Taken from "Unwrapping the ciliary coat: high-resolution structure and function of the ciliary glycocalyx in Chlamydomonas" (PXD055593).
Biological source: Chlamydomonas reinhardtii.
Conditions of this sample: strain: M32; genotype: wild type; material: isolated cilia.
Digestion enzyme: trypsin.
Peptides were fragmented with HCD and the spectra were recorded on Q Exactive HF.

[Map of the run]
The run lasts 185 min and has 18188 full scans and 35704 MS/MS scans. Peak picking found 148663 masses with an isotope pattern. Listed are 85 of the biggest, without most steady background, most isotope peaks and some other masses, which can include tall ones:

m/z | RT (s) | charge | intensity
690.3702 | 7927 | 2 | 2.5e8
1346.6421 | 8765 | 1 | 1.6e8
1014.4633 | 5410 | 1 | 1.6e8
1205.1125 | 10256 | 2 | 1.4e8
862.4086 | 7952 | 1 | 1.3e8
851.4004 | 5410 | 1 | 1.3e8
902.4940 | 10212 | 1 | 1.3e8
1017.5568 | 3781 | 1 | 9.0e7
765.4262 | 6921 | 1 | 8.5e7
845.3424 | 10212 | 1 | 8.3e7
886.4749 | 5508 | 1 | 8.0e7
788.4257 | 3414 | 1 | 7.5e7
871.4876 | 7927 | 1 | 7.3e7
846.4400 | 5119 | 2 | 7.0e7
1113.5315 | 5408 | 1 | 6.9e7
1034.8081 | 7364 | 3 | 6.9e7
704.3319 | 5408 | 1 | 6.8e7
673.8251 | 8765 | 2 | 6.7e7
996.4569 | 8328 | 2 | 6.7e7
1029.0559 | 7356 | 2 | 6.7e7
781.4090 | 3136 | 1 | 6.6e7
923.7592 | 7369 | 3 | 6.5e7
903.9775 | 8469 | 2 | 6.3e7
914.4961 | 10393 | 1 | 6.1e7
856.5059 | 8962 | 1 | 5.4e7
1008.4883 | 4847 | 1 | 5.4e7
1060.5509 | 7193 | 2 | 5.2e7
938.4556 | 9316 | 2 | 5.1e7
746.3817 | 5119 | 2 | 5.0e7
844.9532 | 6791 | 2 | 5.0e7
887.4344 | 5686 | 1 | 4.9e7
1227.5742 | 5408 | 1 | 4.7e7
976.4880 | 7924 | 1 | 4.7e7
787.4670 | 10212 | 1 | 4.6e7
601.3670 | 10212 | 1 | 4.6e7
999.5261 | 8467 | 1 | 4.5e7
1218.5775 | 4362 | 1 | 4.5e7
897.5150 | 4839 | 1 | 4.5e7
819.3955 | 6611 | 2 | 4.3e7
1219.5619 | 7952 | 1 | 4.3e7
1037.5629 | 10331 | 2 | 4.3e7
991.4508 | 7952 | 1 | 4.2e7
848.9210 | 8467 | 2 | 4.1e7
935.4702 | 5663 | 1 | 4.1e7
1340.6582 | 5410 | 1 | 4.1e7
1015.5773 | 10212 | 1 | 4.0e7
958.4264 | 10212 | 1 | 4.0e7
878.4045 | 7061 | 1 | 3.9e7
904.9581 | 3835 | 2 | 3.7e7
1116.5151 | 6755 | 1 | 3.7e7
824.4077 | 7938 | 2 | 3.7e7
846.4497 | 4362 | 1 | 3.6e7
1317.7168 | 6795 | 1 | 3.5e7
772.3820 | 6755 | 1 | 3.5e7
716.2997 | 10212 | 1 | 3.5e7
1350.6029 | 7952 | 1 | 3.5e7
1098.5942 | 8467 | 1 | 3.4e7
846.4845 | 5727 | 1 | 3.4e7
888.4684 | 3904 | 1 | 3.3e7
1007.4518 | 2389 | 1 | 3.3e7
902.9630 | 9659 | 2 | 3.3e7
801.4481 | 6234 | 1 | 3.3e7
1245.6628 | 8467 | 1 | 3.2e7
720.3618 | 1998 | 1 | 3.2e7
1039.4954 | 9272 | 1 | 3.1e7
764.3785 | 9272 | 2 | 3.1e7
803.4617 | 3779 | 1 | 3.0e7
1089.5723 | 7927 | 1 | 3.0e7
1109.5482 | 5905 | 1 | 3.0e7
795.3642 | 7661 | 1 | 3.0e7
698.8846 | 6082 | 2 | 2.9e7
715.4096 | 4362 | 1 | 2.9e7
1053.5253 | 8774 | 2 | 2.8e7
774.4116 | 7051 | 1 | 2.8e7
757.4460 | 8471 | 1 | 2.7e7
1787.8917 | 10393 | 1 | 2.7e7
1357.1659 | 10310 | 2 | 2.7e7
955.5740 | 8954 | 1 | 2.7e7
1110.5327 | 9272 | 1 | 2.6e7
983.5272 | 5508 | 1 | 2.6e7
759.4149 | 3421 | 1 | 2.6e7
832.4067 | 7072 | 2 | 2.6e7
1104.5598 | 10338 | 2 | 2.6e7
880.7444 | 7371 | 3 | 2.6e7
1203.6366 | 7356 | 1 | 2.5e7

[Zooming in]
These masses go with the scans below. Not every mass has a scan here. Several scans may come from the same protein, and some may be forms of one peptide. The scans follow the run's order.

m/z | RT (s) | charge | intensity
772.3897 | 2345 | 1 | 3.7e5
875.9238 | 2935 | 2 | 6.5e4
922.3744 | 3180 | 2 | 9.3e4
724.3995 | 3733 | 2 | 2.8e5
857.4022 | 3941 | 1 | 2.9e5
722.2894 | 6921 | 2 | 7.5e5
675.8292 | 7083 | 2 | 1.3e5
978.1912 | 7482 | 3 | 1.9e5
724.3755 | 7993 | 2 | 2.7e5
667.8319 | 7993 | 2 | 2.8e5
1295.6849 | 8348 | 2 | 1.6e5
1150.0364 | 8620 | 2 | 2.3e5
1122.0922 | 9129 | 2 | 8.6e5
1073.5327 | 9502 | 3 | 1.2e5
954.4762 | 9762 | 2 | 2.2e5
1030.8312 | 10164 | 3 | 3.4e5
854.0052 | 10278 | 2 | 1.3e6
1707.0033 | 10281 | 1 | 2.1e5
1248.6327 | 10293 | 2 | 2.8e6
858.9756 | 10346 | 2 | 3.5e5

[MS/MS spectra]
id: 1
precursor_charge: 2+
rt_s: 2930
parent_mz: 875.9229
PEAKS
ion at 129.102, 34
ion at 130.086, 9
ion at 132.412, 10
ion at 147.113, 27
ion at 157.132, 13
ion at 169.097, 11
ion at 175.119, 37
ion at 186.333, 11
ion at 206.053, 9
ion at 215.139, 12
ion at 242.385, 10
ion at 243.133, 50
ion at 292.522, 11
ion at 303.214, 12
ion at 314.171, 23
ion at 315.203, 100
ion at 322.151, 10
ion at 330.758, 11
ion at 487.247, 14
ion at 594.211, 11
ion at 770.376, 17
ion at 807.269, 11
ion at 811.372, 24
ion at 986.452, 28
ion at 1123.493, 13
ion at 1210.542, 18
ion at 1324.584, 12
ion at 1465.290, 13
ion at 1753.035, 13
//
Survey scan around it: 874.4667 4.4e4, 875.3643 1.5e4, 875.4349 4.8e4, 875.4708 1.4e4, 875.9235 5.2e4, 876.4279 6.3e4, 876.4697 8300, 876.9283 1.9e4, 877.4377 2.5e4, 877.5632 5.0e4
Peptide matches: {"IEALNSHTDEEVHTR": 0.99}
Source protein: Importin subunit alpha (CHLRE_02g094350v5, A0A2K3E1G3)
Annotation: [(243.133, "b2+"), (175.119, "y1+"), (986.452, "y8+"), (314.171, "b3+"), (1210.542, "y10+"), (770.376, "y6+"), (1324.584, "y11+"), (215.139, "a2+")]

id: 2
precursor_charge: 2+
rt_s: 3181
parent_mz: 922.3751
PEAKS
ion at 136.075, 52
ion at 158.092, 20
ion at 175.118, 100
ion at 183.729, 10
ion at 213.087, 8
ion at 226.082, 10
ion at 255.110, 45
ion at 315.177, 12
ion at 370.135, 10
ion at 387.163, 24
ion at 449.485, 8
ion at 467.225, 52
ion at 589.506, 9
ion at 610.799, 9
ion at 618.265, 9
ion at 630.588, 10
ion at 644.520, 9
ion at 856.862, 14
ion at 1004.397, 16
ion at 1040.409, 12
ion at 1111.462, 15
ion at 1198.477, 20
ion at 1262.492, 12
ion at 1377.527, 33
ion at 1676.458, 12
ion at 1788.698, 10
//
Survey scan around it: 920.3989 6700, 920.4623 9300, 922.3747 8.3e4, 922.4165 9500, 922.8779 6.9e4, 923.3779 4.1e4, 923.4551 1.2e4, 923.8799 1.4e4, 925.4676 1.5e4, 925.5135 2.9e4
Peptide matches: {"DRDQMSAAEEEDYER": 0.99}
Source protein: Dynein regulatory complex subunit 7 (DRC7, A8JAM0)
Annotation: [(175.118, "y1+"), (136.075, "immonium Y"), (467.225, "y3+"), (255.110, "b2-NH3+"), (1377.527, "b12+"), (387.163, "b3+"), (158.092, "y1-NH3+"), (1198.477, "y10+"), (1004.397, "b9+"), (1111.462, "y9+"), (1262.492, "b11+"), (1040.409, "y8+"), (370.135, "b3-NH3+")]

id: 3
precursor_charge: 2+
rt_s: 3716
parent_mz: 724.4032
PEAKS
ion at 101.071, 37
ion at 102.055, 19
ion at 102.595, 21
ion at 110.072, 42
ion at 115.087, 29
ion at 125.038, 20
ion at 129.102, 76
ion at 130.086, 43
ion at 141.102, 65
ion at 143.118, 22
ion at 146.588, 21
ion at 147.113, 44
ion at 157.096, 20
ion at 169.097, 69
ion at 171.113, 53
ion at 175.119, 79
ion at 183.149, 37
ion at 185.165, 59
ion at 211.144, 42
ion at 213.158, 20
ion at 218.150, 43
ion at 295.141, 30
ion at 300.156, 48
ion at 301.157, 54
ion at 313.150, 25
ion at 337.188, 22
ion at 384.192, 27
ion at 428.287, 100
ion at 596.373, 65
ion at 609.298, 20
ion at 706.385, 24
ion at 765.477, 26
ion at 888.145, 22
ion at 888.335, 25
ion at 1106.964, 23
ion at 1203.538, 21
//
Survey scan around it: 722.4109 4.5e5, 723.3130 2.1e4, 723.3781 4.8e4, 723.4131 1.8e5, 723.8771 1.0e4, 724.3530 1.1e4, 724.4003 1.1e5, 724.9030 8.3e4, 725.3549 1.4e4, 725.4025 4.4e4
Peptide matches: {"APSQQATPAPAPLAK": 0.90}
Source protein: Importin subunit alpha (CHLRE_02g094350v5, A0A2K3E1G3)
Annotation: [(428.287, "y4+"), (129.102, "y1-H2O+"), (169.097, "b2+"), (596.373, "y6+"), (141.102, "a2+"), (147.113, "y1+"), (130.086, "y1-NH3+"), (218.150, "y2+"), (101.071, "immonium Q"), (295.141, "internal PSQ-H2O"), (384.192, "b4+"), (313.150, "internal PSQ"), (337.188, "internal PAPA")]

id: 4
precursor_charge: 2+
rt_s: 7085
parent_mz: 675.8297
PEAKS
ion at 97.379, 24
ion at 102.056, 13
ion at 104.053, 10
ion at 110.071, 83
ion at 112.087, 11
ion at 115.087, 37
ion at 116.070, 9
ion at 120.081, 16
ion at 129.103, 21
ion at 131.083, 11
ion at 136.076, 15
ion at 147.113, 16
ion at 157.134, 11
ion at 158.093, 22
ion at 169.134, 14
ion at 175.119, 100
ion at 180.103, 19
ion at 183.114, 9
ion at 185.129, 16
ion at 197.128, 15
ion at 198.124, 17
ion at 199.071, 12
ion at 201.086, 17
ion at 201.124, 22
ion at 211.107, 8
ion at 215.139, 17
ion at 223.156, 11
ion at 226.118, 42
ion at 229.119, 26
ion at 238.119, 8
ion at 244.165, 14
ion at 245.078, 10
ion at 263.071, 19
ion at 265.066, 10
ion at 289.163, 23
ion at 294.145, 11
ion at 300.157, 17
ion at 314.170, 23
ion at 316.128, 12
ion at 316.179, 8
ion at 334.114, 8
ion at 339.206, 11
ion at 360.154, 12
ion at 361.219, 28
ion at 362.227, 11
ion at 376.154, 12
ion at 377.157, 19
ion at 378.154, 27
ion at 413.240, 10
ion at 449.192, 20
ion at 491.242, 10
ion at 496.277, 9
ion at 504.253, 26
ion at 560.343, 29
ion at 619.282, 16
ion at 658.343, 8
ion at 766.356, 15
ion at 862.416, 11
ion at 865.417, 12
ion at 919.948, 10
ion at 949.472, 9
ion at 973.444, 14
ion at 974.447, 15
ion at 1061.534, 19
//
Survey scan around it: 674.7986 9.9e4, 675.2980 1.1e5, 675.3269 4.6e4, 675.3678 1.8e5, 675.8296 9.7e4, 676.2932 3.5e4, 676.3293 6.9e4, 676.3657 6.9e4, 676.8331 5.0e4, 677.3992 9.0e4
Peptide matches: {"PQLM(+15.99)VFDASGNR": 0.99}
Source protein: Dynein regulatory complex subunit 7 (DRC7, A8JAM0)
Annotation: [(175.119, "y1+"), (226.118, "b2+"), (504.253, "y5+"), (289.163, "y2+"), (158.093, "y1-NH3+"), (1061.534, "y10-CH4SO+"), (198.124, "a2+"), (120.081, "immonium F"), (619.282, "y6+"), (766.356, "y7+"), (865.417, "y8+"), (112.087, "immonium R-NH3"), (339.206, "b3+"), (104.053, "immonium M")]

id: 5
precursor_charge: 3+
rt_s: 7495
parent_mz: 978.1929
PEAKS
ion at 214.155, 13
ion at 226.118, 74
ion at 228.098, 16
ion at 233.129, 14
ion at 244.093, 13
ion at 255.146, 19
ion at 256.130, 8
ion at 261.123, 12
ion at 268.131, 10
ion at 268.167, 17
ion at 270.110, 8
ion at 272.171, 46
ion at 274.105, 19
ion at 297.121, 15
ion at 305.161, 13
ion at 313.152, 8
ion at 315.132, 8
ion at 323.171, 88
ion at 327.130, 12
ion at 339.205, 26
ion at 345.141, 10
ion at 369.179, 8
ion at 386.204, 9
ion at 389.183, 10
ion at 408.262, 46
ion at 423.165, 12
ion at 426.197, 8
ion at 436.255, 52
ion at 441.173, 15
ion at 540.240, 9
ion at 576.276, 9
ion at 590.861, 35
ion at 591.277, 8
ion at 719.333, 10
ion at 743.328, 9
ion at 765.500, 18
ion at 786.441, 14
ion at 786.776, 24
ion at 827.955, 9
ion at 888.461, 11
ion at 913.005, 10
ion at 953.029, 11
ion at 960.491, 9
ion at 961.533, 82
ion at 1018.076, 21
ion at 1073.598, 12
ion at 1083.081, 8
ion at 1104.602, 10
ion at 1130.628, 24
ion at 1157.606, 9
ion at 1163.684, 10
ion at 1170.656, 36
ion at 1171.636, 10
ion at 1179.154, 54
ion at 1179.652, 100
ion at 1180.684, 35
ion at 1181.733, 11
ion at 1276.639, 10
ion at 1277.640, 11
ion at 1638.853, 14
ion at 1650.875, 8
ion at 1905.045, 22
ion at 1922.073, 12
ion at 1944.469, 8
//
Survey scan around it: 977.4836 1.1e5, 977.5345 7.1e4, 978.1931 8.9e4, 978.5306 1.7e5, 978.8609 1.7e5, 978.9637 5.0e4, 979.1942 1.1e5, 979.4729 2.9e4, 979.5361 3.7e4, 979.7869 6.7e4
Peptide matches: {"GSSTGSVPPQLPAVSSANDASTRPALLVPR": 0.90}
Source protein: Importin subunit alpha (CHLRE_02g094350v5, A0A2K3E1G3)
Annotation: [(1179.652, "y23++ isotope"), (323.171, "internal PPQ"), (961.533, "y19++"), (1179.154, "y23++"), (436.255, "internal PPQL"), (272.171, "y2+"), (1170.656, "y23-NH3++"), (590.861, "y11++"), (339.205, "internal PQL"), (1130.628, "y22++"), (1905.045, "y19-NH3+"), (1018.076, "y20++"), (274.105, "internal DAS"), (255.146, "y2-NH3+"), (765.500, "y7+"), (268.167, "internal PAV"), (1922.073, "y19+"), (1073.598, "y21-NH3++"), (953.029, "y19-NH3++"), (1163.684, "y11-NH3+"), (913.005, "y18++"), (827.955, "y16++"), (315.132, "b4-H2O+")]

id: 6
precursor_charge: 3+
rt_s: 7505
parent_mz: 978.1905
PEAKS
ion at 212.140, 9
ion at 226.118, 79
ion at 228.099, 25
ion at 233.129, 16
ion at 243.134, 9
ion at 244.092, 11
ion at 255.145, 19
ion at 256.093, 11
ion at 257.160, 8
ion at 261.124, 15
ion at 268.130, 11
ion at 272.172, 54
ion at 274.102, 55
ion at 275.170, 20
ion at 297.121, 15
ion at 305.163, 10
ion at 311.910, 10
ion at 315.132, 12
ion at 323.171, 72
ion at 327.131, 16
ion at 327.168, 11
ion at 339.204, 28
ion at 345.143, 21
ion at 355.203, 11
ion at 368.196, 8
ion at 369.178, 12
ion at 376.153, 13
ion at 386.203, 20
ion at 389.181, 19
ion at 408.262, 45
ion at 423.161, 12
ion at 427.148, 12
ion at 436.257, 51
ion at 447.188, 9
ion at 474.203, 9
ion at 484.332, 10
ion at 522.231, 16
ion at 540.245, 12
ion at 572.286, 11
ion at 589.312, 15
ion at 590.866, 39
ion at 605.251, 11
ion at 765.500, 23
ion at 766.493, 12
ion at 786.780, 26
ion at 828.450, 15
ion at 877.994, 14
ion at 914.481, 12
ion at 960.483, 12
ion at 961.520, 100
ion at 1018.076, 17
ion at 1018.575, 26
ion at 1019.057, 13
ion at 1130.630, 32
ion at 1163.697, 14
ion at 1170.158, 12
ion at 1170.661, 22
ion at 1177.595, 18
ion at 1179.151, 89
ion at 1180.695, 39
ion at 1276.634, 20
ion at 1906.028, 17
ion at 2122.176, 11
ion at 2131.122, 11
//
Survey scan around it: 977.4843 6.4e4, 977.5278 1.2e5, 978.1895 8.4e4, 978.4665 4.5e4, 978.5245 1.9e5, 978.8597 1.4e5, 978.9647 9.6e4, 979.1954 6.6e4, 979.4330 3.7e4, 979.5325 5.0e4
Same precursor as scan 5 and at about the same time. Recurring here: scan 5's y2+, y7+, y11++, y19++, y20++, y22++ and y23++.
Peptide matches: {"GSSTGSVPPQLPAVSSANDASTRPALLVPR": 0.90}
Source protein: Importin subunit alpha (CHLRE_02g094350v5, A0A2K3E1G3)
Annotation: [(961.520, "y19++"), (1179.151, "y23++"), (323.171, "internal PPQ"), (274.102, "internal DAS"), (272.172, "y2+"), (436.257, "internal PPQL"), (1180.695, "y11+"), (590.866, "y11++"), (1130.630, "y22++"), (339.204, "internal PQL"), (1018.575, "y20++ isotope"), (765.500, "y7+"), (1170.661, "y23-H2O++ isotope"), (255.145, "y2-NH3+"), (1018.076, "y20++"), (1163.697, "y11-NH3+"), (315.132, "b4-H2O+"), (1170.158, "y23-H2O++"), (256.093, "internal DAS-H2O"), (484.332, "y4+")]

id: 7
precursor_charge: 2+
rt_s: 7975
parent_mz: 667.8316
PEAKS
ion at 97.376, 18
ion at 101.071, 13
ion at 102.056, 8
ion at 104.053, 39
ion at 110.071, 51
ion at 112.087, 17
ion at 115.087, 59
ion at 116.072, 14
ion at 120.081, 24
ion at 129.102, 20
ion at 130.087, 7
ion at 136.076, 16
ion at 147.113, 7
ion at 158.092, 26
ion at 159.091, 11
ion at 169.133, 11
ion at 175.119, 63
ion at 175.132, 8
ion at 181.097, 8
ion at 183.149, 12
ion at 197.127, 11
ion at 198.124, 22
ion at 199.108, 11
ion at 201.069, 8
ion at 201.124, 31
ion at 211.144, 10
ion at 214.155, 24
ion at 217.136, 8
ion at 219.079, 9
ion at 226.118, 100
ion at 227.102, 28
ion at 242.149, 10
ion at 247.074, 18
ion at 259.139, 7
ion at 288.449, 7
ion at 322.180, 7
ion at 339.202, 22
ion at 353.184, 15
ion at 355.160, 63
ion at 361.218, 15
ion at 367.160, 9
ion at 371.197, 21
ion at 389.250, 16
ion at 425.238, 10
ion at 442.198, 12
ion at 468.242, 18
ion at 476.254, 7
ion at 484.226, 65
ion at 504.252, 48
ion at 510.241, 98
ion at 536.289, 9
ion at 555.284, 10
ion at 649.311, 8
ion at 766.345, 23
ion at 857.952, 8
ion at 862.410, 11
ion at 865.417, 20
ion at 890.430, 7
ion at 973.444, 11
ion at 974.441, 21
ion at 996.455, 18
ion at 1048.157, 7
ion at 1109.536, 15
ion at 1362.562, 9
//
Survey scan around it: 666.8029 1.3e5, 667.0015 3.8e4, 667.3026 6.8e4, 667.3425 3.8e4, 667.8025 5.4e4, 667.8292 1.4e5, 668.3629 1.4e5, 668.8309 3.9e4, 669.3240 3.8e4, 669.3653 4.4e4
Compared with scan 4, this peptide measures about 16.00 Da lighter. The peaks in common include scan 4's b2+, b3+, y1+, y5+, y7+ and y8+.
Peptide matches: {"PQLMVFDASGNR": 0.99}
Source protein: Dynein regulatory complex subunit 7 (DRC7, A8JAM0)
Annotation: [(226.118, "b2+"), (175.119, "y1+"), (504.252, "y5+"), (104.053, "immonium M"), (158.092, "y1-NH3+"), (120.081, "immonium F"), (766.345, "y7+"), (198.124, "a2+"), (339.202, "b3+"), (865.417, "y8+"), (996.455, "y9+"), (112.087, "immonium R-NH3"), (1109.536, "y10+"), (101.071, "immonium Q")]

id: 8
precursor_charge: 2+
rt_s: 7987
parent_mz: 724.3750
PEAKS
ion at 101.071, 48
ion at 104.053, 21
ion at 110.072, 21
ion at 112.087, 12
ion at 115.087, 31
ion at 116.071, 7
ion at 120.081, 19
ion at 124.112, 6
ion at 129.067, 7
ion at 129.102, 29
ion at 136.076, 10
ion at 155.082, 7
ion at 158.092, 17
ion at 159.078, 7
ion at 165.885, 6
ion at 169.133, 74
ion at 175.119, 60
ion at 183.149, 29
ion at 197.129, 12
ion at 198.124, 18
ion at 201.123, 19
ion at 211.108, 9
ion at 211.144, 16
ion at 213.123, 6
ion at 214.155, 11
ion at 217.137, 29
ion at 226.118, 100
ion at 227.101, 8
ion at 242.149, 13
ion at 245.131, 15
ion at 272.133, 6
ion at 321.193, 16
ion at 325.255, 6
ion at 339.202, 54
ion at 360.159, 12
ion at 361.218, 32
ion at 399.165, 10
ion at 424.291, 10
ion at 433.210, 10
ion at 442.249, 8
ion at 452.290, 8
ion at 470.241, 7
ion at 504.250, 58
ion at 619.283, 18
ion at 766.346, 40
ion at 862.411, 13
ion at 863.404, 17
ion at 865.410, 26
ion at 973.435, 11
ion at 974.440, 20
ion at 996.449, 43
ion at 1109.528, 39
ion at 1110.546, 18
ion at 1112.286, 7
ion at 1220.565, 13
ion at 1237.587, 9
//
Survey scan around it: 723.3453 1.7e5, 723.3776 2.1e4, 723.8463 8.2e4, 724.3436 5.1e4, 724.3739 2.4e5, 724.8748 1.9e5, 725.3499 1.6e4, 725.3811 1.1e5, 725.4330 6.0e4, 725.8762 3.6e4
Against scan 7, the neutral mass is about 113.09 Da heavier. The two peak together, so the shorter may have broken off the longer in the ion source. Shared peaks include scan 7's y1+, y5+, y7+, y8+, y9+ and y10+. Moved by the same mass: that scan's b2+ to 339.202 (b3+ here), b3+ to 452.290 (b4+ here).
Peptide matches: {"LPQLMVFDASGNR": 0.99}
Source protein: Dynein regulatory complex subunit 7 (DRC7, A8JAM0)
Annotation: [(226.118, "internal PQ"), (175.119, "y1+"), (504.250, "y5+"), (339.202, "b3+"), (101.071, "immonium Q"), (996.449, "y9+"), (766.346, "y7+"), (1109.528, "y10+"), (217.137, "internal LM-CO"), (183.149, "a2+"), (865.410, "y8+"), (104.053, "immonium M"), (120.081, "immonium F"), (198.124, "internal PQ-CO"), (619.283, "y6+"), (158.092, "y1-NH3+"), (321.193, "b3-H2O+"), (211.144, "b2+"), (245.131, "internal LM"), (242.149, "internal QL"), (1220.565, "y11-NH3+"), (112.087, "immonium R-NH3"), (214.155, "internal QL-CO"), (424.291, "a4+"), (433.210, "y4+"), (1237.587, "y11+"), (452.290, "b4+"), (470.241, "internal PQLM"), (159.078, "internal AS"), (272.133, "y2-NH3+")]

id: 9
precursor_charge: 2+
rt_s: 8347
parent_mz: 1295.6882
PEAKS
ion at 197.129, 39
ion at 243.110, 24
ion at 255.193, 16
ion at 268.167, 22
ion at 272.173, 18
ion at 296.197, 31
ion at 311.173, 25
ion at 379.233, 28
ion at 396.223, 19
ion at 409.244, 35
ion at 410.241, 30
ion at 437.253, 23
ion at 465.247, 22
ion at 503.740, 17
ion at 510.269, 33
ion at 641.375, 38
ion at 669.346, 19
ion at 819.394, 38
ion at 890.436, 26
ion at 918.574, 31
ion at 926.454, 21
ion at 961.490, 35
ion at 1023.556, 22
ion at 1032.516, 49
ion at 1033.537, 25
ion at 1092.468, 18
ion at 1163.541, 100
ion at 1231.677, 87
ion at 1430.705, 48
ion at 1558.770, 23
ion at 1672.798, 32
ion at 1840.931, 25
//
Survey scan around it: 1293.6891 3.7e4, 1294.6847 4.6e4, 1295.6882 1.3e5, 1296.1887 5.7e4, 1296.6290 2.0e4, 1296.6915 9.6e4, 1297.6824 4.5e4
Peptide matches: {"LVDHGPEAAAAMPAVQNPVVTLYVK": 0.90}
Source protein: Importin subunit alpha (CHLRE_02g094350v5, A0A2K3E1G3)
Annotation: [(1163.541, "b12+"), (1032.516, "b11+"), (1430.705, "b15+"), (197.129, "internal PV"), (819.394, "b8+"), (961.490, "b10+"), (409.244, "y3+"), (510.269, "internal PAVQN"), (1672.798, "b17+"), (296.197, "internal PVV"), (918.574, "y8+"), (410.241, "internal NPVV"), (890.436, "b9+"), (311.173, "internal NPV"), (243.110, "internal QN"), (1558.770, "b16+"), (437.253, "a4+"), (465.247, "b4+"), (268.167, "internal PAV"), (926.454, "b19-NH3++"), (396.223, "internal PAVQ")]

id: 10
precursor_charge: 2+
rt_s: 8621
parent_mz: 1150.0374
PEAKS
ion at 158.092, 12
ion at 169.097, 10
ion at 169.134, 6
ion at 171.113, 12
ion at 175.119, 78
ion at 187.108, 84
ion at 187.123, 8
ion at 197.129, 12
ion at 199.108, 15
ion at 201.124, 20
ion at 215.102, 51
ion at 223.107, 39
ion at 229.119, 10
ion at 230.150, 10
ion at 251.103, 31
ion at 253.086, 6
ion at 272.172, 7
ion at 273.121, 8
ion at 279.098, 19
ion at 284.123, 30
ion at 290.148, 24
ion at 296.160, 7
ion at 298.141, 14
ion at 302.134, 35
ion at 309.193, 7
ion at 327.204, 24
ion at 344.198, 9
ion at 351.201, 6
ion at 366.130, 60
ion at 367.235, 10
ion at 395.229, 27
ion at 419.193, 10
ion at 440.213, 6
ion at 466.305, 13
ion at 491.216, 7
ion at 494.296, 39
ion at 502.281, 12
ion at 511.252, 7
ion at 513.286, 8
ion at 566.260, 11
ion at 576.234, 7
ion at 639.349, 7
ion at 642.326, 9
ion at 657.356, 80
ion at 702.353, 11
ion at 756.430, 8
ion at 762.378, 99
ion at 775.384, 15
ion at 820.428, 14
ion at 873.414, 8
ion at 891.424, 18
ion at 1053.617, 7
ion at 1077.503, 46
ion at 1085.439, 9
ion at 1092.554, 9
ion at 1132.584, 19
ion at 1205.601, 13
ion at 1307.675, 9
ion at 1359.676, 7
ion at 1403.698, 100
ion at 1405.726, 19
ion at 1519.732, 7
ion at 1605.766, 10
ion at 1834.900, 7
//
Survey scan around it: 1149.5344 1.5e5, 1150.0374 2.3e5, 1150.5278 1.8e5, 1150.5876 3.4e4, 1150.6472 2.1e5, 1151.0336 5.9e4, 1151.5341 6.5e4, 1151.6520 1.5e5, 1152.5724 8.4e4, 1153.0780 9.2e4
Peptide matches: {"DVSYDLSDPTKWEPVFEDR isolated at M+1": 0.99}
Source protein: Dynein regulatory complex subunit 7 (DRC7, A8JAM0)
Annotation: [(1403.698, "y11+"), (762.378, "y6+"), (187.108, "a2+"), (175.119, "y1+"), (366.130, "internal SYD"), (215.102, "b2+"), (1077.503, "y8+"), (223.107, "internal SY-CO"), (302.134, "b3+"), (251.103, "internal SY"), (284.123, "b3-H2O+"), (290.148, "y2+"), (327.204, "internal PTK"), (201.124, "internal LS"), (279.098, "internal YD"), (891.424, "y7+"), (199.108, "internal PT"), (1205.601, "y9+"), (197.129, "internal PV"), (158.092, "y1-NH3+"), (171.113, "internal PT-CO"), (566.260, "y4+"), (702.353, "y11++"), (1605.766, "y13+"), (419.193, "y3+"), (230.150, "internal TK"), (229.119, "internal DL"), (642.326, "internal PTKWE"), (344.198, "internal PVF"), (873.414, "y7-H2O+"), (273.121, "y2-NH3+"), (513.286, "internal PTKW"), (491.216, "internal VFED"), (309.193, "internal PTK-H2O"), (169.134, "internal PV-CO")]

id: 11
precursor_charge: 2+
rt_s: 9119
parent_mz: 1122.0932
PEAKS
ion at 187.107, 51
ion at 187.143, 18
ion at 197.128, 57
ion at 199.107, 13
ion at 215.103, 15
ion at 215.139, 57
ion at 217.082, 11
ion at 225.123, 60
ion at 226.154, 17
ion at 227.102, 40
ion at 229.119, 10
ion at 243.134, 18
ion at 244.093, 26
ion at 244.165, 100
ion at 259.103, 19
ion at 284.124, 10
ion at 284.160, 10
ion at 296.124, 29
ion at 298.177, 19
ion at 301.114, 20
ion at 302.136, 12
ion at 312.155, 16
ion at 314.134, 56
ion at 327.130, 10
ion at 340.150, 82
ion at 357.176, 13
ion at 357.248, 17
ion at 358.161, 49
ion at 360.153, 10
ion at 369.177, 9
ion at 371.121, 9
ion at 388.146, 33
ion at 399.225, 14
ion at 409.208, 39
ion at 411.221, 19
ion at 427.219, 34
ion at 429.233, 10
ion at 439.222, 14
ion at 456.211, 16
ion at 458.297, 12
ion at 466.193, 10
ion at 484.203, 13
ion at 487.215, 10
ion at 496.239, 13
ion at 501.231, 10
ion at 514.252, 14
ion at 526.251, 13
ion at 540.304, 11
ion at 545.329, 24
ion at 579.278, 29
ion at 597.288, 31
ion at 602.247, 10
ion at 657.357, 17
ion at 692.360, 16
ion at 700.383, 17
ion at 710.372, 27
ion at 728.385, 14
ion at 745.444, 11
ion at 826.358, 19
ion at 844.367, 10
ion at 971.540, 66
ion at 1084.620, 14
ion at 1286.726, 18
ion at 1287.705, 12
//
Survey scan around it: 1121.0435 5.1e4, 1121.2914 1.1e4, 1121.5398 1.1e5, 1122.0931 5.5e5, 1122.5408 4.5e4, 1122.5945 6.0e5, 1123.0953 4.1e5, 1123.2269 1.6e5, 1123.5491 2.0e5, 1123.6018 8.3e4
Peptide matches: {"ELDVSGNEITTLPESLSTLPK": 0.99}
Source protein: Dynein regulatory complex subunit 7 (DRC7, A8JAM0)
Annotation: [(244.165, "y2+"), (340.150, "b3-H2O+"), (971.540, "y9+"), (225.123, "b2-H2O+"), (215.139, "a2+"), (314.134, "internal PES"), (358.161, "b3+"), (427.219, "internal LPES"), (388.146, "internal SGNE"), (296.124, "internal PES-H2O"), (545.329, "y5+"), (301.114, "internal GNE"), (259.103, "internal SGN"), (826.358, "b8-H2O+"), (1286.726, "y12+"), (243.134, "b2+"), (226.154, "y2-H2O+"), (357.248, "y3+"), (1084.620, "y10+"), (514.252, "internal PESLS"), (399.225, "internal STLP"), (439.222, "b4-H2O+"), (357.176, "internal NEI"), (526.251, "b5-H2O+"), (302.136, "internal DVS"), (458.297, "y4+"), (745.444, "y7+"), (284.124, "internal DVS-H2O"), (844.367, "b8+")]

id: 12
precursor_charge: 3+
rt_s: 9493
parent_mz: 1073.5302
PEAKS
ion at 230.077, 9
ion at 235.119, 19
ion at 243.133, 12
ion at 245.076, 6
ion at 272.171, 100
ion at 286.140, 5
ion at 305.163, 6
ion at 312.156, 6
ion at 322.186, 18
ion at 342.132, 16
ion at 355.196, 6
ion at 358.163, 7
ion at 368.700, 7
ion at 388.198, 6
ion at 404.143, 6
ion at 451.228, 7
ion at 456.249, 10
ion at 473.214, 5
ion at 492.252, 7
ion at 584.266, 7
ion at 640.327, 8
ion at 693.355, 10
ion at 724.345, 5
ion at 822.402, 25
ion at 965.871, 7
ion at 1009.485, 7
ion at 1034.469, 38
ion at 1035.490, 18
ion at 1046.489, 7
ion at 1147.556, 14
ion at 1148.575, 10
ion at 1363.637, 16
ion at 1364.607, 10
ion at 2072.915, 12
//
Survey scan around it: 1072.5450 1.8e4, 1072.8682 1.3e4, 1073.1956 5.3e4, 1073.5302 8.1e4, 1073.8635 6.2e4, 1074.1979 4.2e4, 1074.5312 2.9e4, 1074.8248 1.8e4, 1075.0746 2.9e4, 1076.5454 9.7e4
Peptide matches: {"KYNPHITELELSSNDLTDLPDELEEFR isolated at M+1": 0.85, "KYNPHITELELSSN(+0.98)DLTDLPDELEEFR": 0.05}
Source protein: Dynein regulatory complex subunit 7 (DRC7, A8JAM0)
Annotation, taking the likeliest candidate: [(1034.469, "y8+"), (822.402, "y6+"), (322.186, "y2+"), (1363.637, "y11+"), (342.132, "internal PDE"), (1147.556, "y9+"), (243.133, "b4-H2O++"), (693.355, "y5+"), (640.327, "b5+"), (358.163, "internal DEL"), (451.228, "y3+"), (492.252, "b8++"), (368.700, "b6-NH3++"), (404.143, "internal SSND"), (312.156, "b5-NH3++"), (388.198, "b3-H2O+"), (305.163, "y2-NH3+")]

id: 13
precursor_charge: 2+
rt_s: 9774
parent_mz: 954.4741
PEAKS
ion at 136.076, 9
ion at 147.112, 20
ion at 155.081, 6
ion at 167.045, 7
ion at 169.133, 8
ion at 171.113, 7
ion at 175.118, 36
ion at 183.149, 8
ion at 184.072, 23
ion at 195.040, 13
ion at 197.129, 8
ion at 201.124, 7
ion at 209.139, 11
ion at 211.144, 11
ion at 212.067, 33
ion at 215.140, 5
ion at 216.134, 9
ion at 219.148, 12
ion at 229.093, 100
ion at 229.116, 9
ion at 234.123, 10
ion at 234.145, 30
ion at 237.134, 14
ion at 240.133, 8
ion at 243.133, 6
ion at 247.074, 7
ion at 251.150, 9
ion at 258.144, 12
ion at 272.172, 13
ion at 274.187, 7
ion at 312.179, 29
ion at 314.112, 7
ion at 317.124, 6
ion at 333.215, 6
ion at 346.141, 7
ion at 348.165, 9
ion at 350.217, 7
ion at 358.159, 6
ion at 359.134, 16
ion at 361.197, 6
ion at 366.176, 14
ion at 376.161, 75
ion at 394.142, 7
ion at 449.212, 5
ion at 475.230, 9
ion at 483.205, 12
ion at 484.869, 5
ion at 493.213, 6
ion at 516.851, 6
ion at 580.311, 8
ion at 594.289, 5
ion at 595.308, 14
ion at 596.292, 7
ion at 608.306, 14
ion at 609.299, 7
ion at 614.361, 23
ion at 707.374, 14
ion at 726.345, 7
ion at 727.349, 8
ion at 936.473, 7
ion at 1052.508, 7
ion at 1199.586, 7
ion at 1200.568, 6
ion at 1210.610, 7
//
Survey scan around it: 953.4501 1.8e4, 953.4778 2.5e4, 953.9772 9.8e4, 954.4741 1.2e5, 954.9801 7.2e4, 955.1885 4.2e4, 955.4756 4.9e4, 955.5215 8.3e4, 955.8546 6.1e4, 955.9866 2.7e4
Peptide matches: {"NNFVLEDLHVMDFVSK isolated at M+1": 0.99}
Source protein: Dynein regulatory complex subunit 7 (DRC7, A8JAM0)
Annotation: [(229.093, "b2+"), (376.161, "b3+"), (212.067, "b2-NH3+"), (234.145, "y2+"), (147.112, "y1+"), (359.134, "b3-NH3+"), (595.308, "y5+"), (366.176, "internal DLH"), (483.205, "internal HVMD"), (475.230, "b4+"), (348.165, "a3+"), (216.134, "y2-H2O+"), (727.349, "y6+ isotope"), (346.141, "internal VMD"), (726.345, "y6+"), (350.217, "internal LHV"), (394.142, "internal MDF"), (493.213, "internal VMDF"), (358.159, "internal LED"), (333.215, "y3+")]

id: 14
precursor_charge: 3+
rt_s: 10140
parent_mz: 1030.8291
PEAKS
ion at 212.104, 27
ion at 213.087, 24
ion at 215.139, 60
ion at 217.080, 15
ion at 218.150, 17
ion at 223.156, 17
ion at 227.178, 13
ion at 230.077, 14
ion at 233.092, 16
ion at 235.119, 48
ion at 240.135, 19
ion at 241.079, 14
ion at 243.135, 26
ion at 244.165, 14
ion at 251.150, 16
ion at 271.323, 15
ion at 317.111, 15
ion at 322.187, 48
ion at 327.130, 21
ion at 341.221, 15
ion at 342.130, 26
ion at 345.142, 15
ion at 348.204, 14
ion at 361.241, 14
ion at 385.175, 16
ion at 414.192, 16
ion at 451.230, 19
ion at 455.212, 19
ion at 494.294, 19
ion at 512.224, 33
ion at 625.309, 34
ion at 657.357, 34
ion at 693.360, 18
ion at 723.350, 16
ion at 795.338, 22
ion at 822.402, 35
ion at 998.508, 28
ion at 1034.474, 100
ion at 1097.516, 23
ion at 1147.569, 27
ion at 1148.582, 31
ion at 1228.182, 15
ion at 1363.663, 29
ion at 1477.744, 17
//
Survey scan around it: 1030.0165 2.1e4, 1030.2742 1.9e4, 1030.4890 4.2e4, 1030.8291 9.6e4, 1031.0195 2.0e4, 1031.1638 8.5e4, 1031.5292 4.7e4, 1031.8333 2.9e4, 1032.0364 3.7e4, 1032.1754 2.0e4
Peptide matches: {"YNPHITELELSSNDLTDLPDELEEFR isolated at M+1": 0.80, "YNPHITELELSSN(+0.98)DLTDLPDELEEFR": 0.05}
Source protein: Dynein regulatory complex subunit 7 (DRC7, A8JAM0)
Annotation, taking the likeliest candidate: [(1034.474, "y8+"), (322.187, "y2+"), (822.402, "y6+"), (625.309, "b5+"), (512.224, "b4+"), (1148.582, "y9+ isotope"), (1363.663, "y11+"), (1147.569, "y9+"), (342.130, "internal PDE"), (1097.516, "b9+"), (455.212, "internal LPDE"), (451.230, "y3+"), (693.360, "y5+"), (317.111, "internal SND"), (348.204, "internal PHI")]

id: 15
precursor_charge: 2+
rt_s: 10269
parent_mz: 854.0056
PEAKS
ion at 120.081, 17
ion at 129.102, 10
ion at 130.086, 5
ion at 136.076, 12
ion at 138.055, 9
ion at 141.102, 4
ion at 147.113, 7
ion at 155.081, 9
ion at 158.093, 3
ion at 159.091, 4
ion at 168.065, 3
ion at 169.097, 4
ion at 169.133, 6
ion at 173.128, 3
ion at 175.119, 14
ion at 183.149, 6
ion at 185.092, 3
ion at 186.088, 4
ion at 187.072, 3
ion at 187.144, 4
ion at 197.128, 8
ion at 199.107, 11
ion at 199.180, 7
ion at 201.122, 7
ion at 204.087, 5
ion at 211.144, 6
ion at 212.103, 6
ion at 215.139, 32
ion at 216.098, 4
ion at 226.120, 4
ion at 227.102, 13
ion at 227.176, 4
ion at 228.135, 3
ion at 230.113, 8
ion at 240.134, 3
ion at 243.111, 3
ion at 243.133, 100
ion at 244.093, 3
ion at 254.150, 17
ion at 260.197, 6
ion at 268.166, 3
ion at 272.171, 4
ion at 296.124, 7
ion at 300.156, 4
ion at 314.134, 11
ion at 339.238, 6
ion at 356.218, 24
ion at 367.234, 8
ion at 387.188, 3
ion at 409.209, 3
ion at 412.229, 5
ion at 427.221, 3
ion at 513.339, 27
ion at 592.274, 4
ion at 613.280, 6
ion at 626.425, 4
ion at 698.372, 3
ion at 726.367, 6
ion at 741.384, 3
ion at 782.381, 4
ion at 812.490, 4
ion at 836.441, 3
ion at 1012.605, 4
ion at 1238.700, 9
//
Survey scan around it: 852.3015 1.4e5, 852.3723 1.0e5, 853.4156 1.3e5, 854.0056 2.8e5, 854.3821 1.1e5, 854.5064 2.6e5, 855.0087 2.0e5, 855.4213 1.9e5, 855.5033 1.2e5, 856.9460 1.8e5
Peptide matches: {"LELLPESLGELPGVIK": 0.99}
Source protein: Dynein regulatory complex subunit 7 (DRC7, A8JAM0)
Annotation: [(243.133, "b2+"), (215.139, "a2+"), (513.339, "y5+"), (356.218, "b3+"), (254.150, "internal PGV"), (227.102, "internal PE"), (199.107, "internal PE-CO"), (314.134, "internal PES"), (129.102, "y1-H2O+"), (155.081, "internal PG"), (1238.700, "y12+"), (367.234, "internal LPGV"), (147.113, "y1+"), (296.124, "internal PES-H2O"), (201.122, "internal SL"), (199.180, "internal LL-CO"), (260.197, "y2+"), (211.144, "internal LP"), (613.280, "internal PESLGE"), (183.149, "internal LP-CO"), (130.086, "y1-NH3+"), (1012.605, "y10+"), (812.490, "y8+"), (227.176, "internal LL"), (300.156, "internal LGE"), (626.425, "y6+"), (387.188, "internal ESLG"), (268.166, "internal LPG"), (427.221, "internal LPES"), (173.128, "internal SL-CO"), (187.072, "internal GE")]

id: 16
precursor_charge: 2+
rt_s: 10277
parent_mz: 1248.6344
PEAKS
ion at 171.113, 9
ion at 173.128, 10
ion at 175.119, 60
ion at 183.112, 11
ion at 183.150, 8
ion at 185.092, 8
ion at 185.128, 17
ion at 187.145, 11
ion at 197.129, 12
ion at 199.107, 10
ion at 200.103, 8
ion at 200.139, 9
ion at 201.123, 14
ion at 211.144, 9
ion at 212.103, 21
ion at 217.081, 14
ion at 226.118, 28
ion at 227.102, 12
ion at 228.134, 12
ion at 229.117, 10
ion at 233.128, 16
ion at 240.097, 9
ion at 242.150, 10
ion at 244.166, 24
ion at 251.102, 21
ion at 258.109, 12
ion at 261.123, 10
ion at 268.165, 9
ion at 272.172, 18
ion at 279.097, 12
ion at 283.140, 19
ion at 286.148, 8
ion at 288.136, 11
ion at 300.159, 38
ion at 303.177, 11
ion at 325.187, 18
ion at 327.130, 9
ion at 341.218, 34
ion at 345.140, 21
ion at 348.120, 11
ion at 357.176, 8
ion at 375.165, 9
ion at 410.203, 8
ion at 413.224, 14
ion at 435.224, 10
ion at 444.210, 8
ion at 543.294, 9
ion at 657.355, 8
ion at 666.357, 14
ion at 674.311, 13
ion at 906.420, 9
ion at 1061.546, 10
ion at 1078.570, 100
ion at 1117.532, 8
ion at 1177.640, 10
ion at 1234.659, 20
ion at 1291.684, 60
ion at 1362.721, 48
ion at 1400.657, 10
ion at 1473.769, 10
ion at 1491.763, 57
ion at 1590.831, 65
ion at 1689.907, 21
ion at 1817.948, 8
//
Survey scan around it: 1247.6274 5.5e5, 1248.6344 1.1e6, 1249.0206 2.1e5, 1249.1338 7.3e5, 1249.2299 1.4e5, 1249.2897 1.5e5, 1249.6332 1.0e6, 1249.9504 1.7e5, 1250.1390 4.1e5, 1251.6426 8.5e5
Peptide matches: {"ALDYSEQVVEAGGVPAMLSYLQR": 0.99}
Source protein: Importin subunit alpha (CHLRE_02g094350v5, A0A2K3E1G3)
Annotation: [(1078.570, "y9+"), (1590.831, "y15+"), (1291.684, "y12+"), (175.119, "y1+"), (1491.763, "y14+"), (1362.721, "y13+"), (300.159, "b3+"), (1689.907, "y16+"), (345.140, "internal SEQ"), (251.102, "internal YS"), (1234.659, "y11+"), (325.187, "internal GVPA"), (185.128, "b2+"), (666.357, "y5+"), (217.081, "internal SE"), (201.123, "internal LS"), (413.224, "internal PAML"), (228.134, "internal QV"), (279.097, "internal DY"), (197.129, "internal VP"), (258.109, "internal EQ"), (183.112, "internal LS-H2O"), (303.177, "y2+"), (1400.657, "b14-H2O+"), (1177.640, "y10+"), (229.117, "internal LD"), (242.150, "internal LQ"), (1061.546, "y9-NH3+"), (173.128, "internal LS-CO"), (906.420, "b8+"), (200.139, "internal QV-CO"), (240.097, "internal EQ-H2O"), (327.130, "internal SEQ-H2O"), (268.165, "internal VPA"), (444.210, "internal SEQV"), (1817.948, "y17+"), (357.176, "internal EQV"), (286.148, "y2-NH3+")]

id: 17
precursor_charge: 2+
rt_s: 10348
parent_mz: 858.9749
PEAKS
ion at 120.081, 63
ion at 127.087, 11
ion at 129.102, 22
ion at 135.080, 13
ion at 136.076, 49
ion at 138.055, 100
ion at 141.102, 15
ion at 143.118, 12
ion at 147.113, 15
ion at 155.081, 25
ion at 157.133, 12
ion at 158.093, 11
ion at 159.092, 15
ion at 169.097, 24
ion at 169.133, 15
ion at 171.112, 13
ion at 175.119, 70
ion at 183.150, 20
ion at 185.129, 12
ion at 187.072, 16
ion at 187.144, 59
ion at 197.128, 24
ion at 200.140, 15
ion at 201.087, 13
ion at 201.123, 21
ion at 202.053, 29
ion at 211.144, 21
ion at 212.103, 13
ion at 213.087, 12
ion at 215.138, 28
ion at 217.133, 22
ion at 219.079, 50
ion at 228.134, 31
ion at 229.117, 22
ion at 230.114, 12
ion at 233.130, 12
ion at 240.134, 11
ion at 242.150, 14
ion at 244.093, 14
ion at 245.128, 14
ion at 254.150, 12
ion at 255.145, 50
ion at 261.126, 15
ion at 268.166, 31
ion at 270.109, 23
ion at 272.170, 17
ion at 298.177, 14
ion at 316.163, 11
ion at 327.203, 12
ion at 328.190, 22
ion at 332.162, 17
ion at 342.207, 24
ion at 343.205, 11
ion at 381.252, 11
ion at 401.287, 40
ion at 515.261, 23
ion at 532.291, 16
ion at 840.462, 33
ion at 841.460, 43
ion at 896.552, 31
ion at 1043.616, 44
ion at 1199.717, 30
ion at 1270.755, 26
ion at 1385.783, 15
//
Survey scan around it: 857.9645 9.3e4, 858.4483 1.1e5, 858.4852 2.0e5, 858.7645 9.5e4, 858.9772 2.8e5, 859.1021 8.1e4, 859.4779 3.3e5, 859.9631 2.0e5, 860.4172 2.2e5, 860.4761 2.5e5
Peptide matches: {"AM(+15.99)LDAGVFPAVIDLLR": 0.99}
Source protein: Importin subunit alpha (CHLRE_02g094350v5, A0A2K3E1G3)
Annotation: [(175.119, "y1+"), (120.081, "immonium F"), (219.079, "b2+"), (1043.616, "y9+"), (401.287, "y3+"), (268.166, "b3-CH4SO+"), (228.134, "internal AGV"), (896.552, "y8+"), (1199.717, "y11+"), (1270.755, "y12+"), (155.081, "b2-CH4SO+"), (332.162, "b3+"), (1385.783, "y13+"), (244.093, "internal DAG"), (316.163, "internal FPA"), (381.252, "internal PAVI"), (158.093, "y1-NH3+")]

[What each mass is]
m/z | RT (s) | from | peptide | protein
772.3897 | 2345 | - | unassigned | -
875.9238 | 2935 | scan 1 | IEALNSHTDEEVHTR | Importin subunit alpha (A0A2K3E1G3)
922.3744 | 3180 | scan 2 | DRDQMSAAEEEDYER | DRC7
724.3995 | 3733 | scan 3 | APSQQATPAPAPLAK | Importin subunit alpha (A0A2K3E1G3)
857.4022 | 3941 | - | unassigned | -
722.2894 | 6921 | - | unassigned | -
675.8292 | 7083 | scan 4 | PQLM(+15.99)VFDASGNR | DRC7
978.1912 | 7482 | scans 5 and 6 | GSSTGSVPPQLPAVSSANDASTRPALLVPR | Importin subunit alpha (A0A2K3E1G3)
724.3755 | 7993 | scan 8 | LPQLMVFDASGNR | DRC7
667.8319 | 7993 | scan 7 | PQLMVFDASGNR | DRC7
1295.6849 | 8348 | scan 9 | LVDHGPEAAAAMPAVQNPVVTLYVK | Importin subunit alpha (A0A2K3E1G3)
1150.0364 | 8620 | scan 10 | DVSYDLSDPTKWEPVFEDR isolated at M+1 | DRC7
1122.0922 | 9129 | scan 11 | ELDVSGNEITTLPESLSTLPK | DRC7
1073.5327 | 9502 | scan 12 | KYNPHITELELSSNDLTDLPDELEEFR isolated at M+1 | DRC7
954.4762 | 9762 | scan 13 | NNFVLEDLHVMDFVSK isolated at M+1 | DRC7
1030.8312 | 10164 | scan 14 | YNPHITELELSSNDLTDLPDELEEFR isolated at M+1 (uncertain) | DRC7
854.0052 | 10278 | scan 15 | LELLPESLGELPGVIK | DRC7
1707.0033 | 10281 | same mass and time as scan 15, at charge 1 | LELLPESLGELPGVIK | DRC7
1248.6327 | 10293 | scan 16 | ALDYSEQVVEAGGVPAMLSYLQR | Importin subunit alpha (A0A2K3E1G3)
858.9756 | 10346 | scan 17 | AM(+15.99)LDAGVFPAVIDLLR | Importin subunit alpha (A0A2K3E1G3)

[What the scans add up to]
- Scans 1, 3, 5, 6, 9, 16 and 17: 6 peptides of Importin subunit alpha (CHLRE_02g094350v5, A0A2K3E1G3). These scans cover residues 119-133, 174-203, 510-532, 566-581, 663-687 and 694-708 of its 721 residues.
- Scans 2, 4, 7, 8, 10, 11, 12, 13, 14 and 15: 9 peptides of Dynein regulatory complex subunit 7 (DRC7, A8JAM0). These scans cover residues 49-75, 97-109, 125-145, 156-171, 473-488, 811-829 and 1100-1114 of its 1159 residues.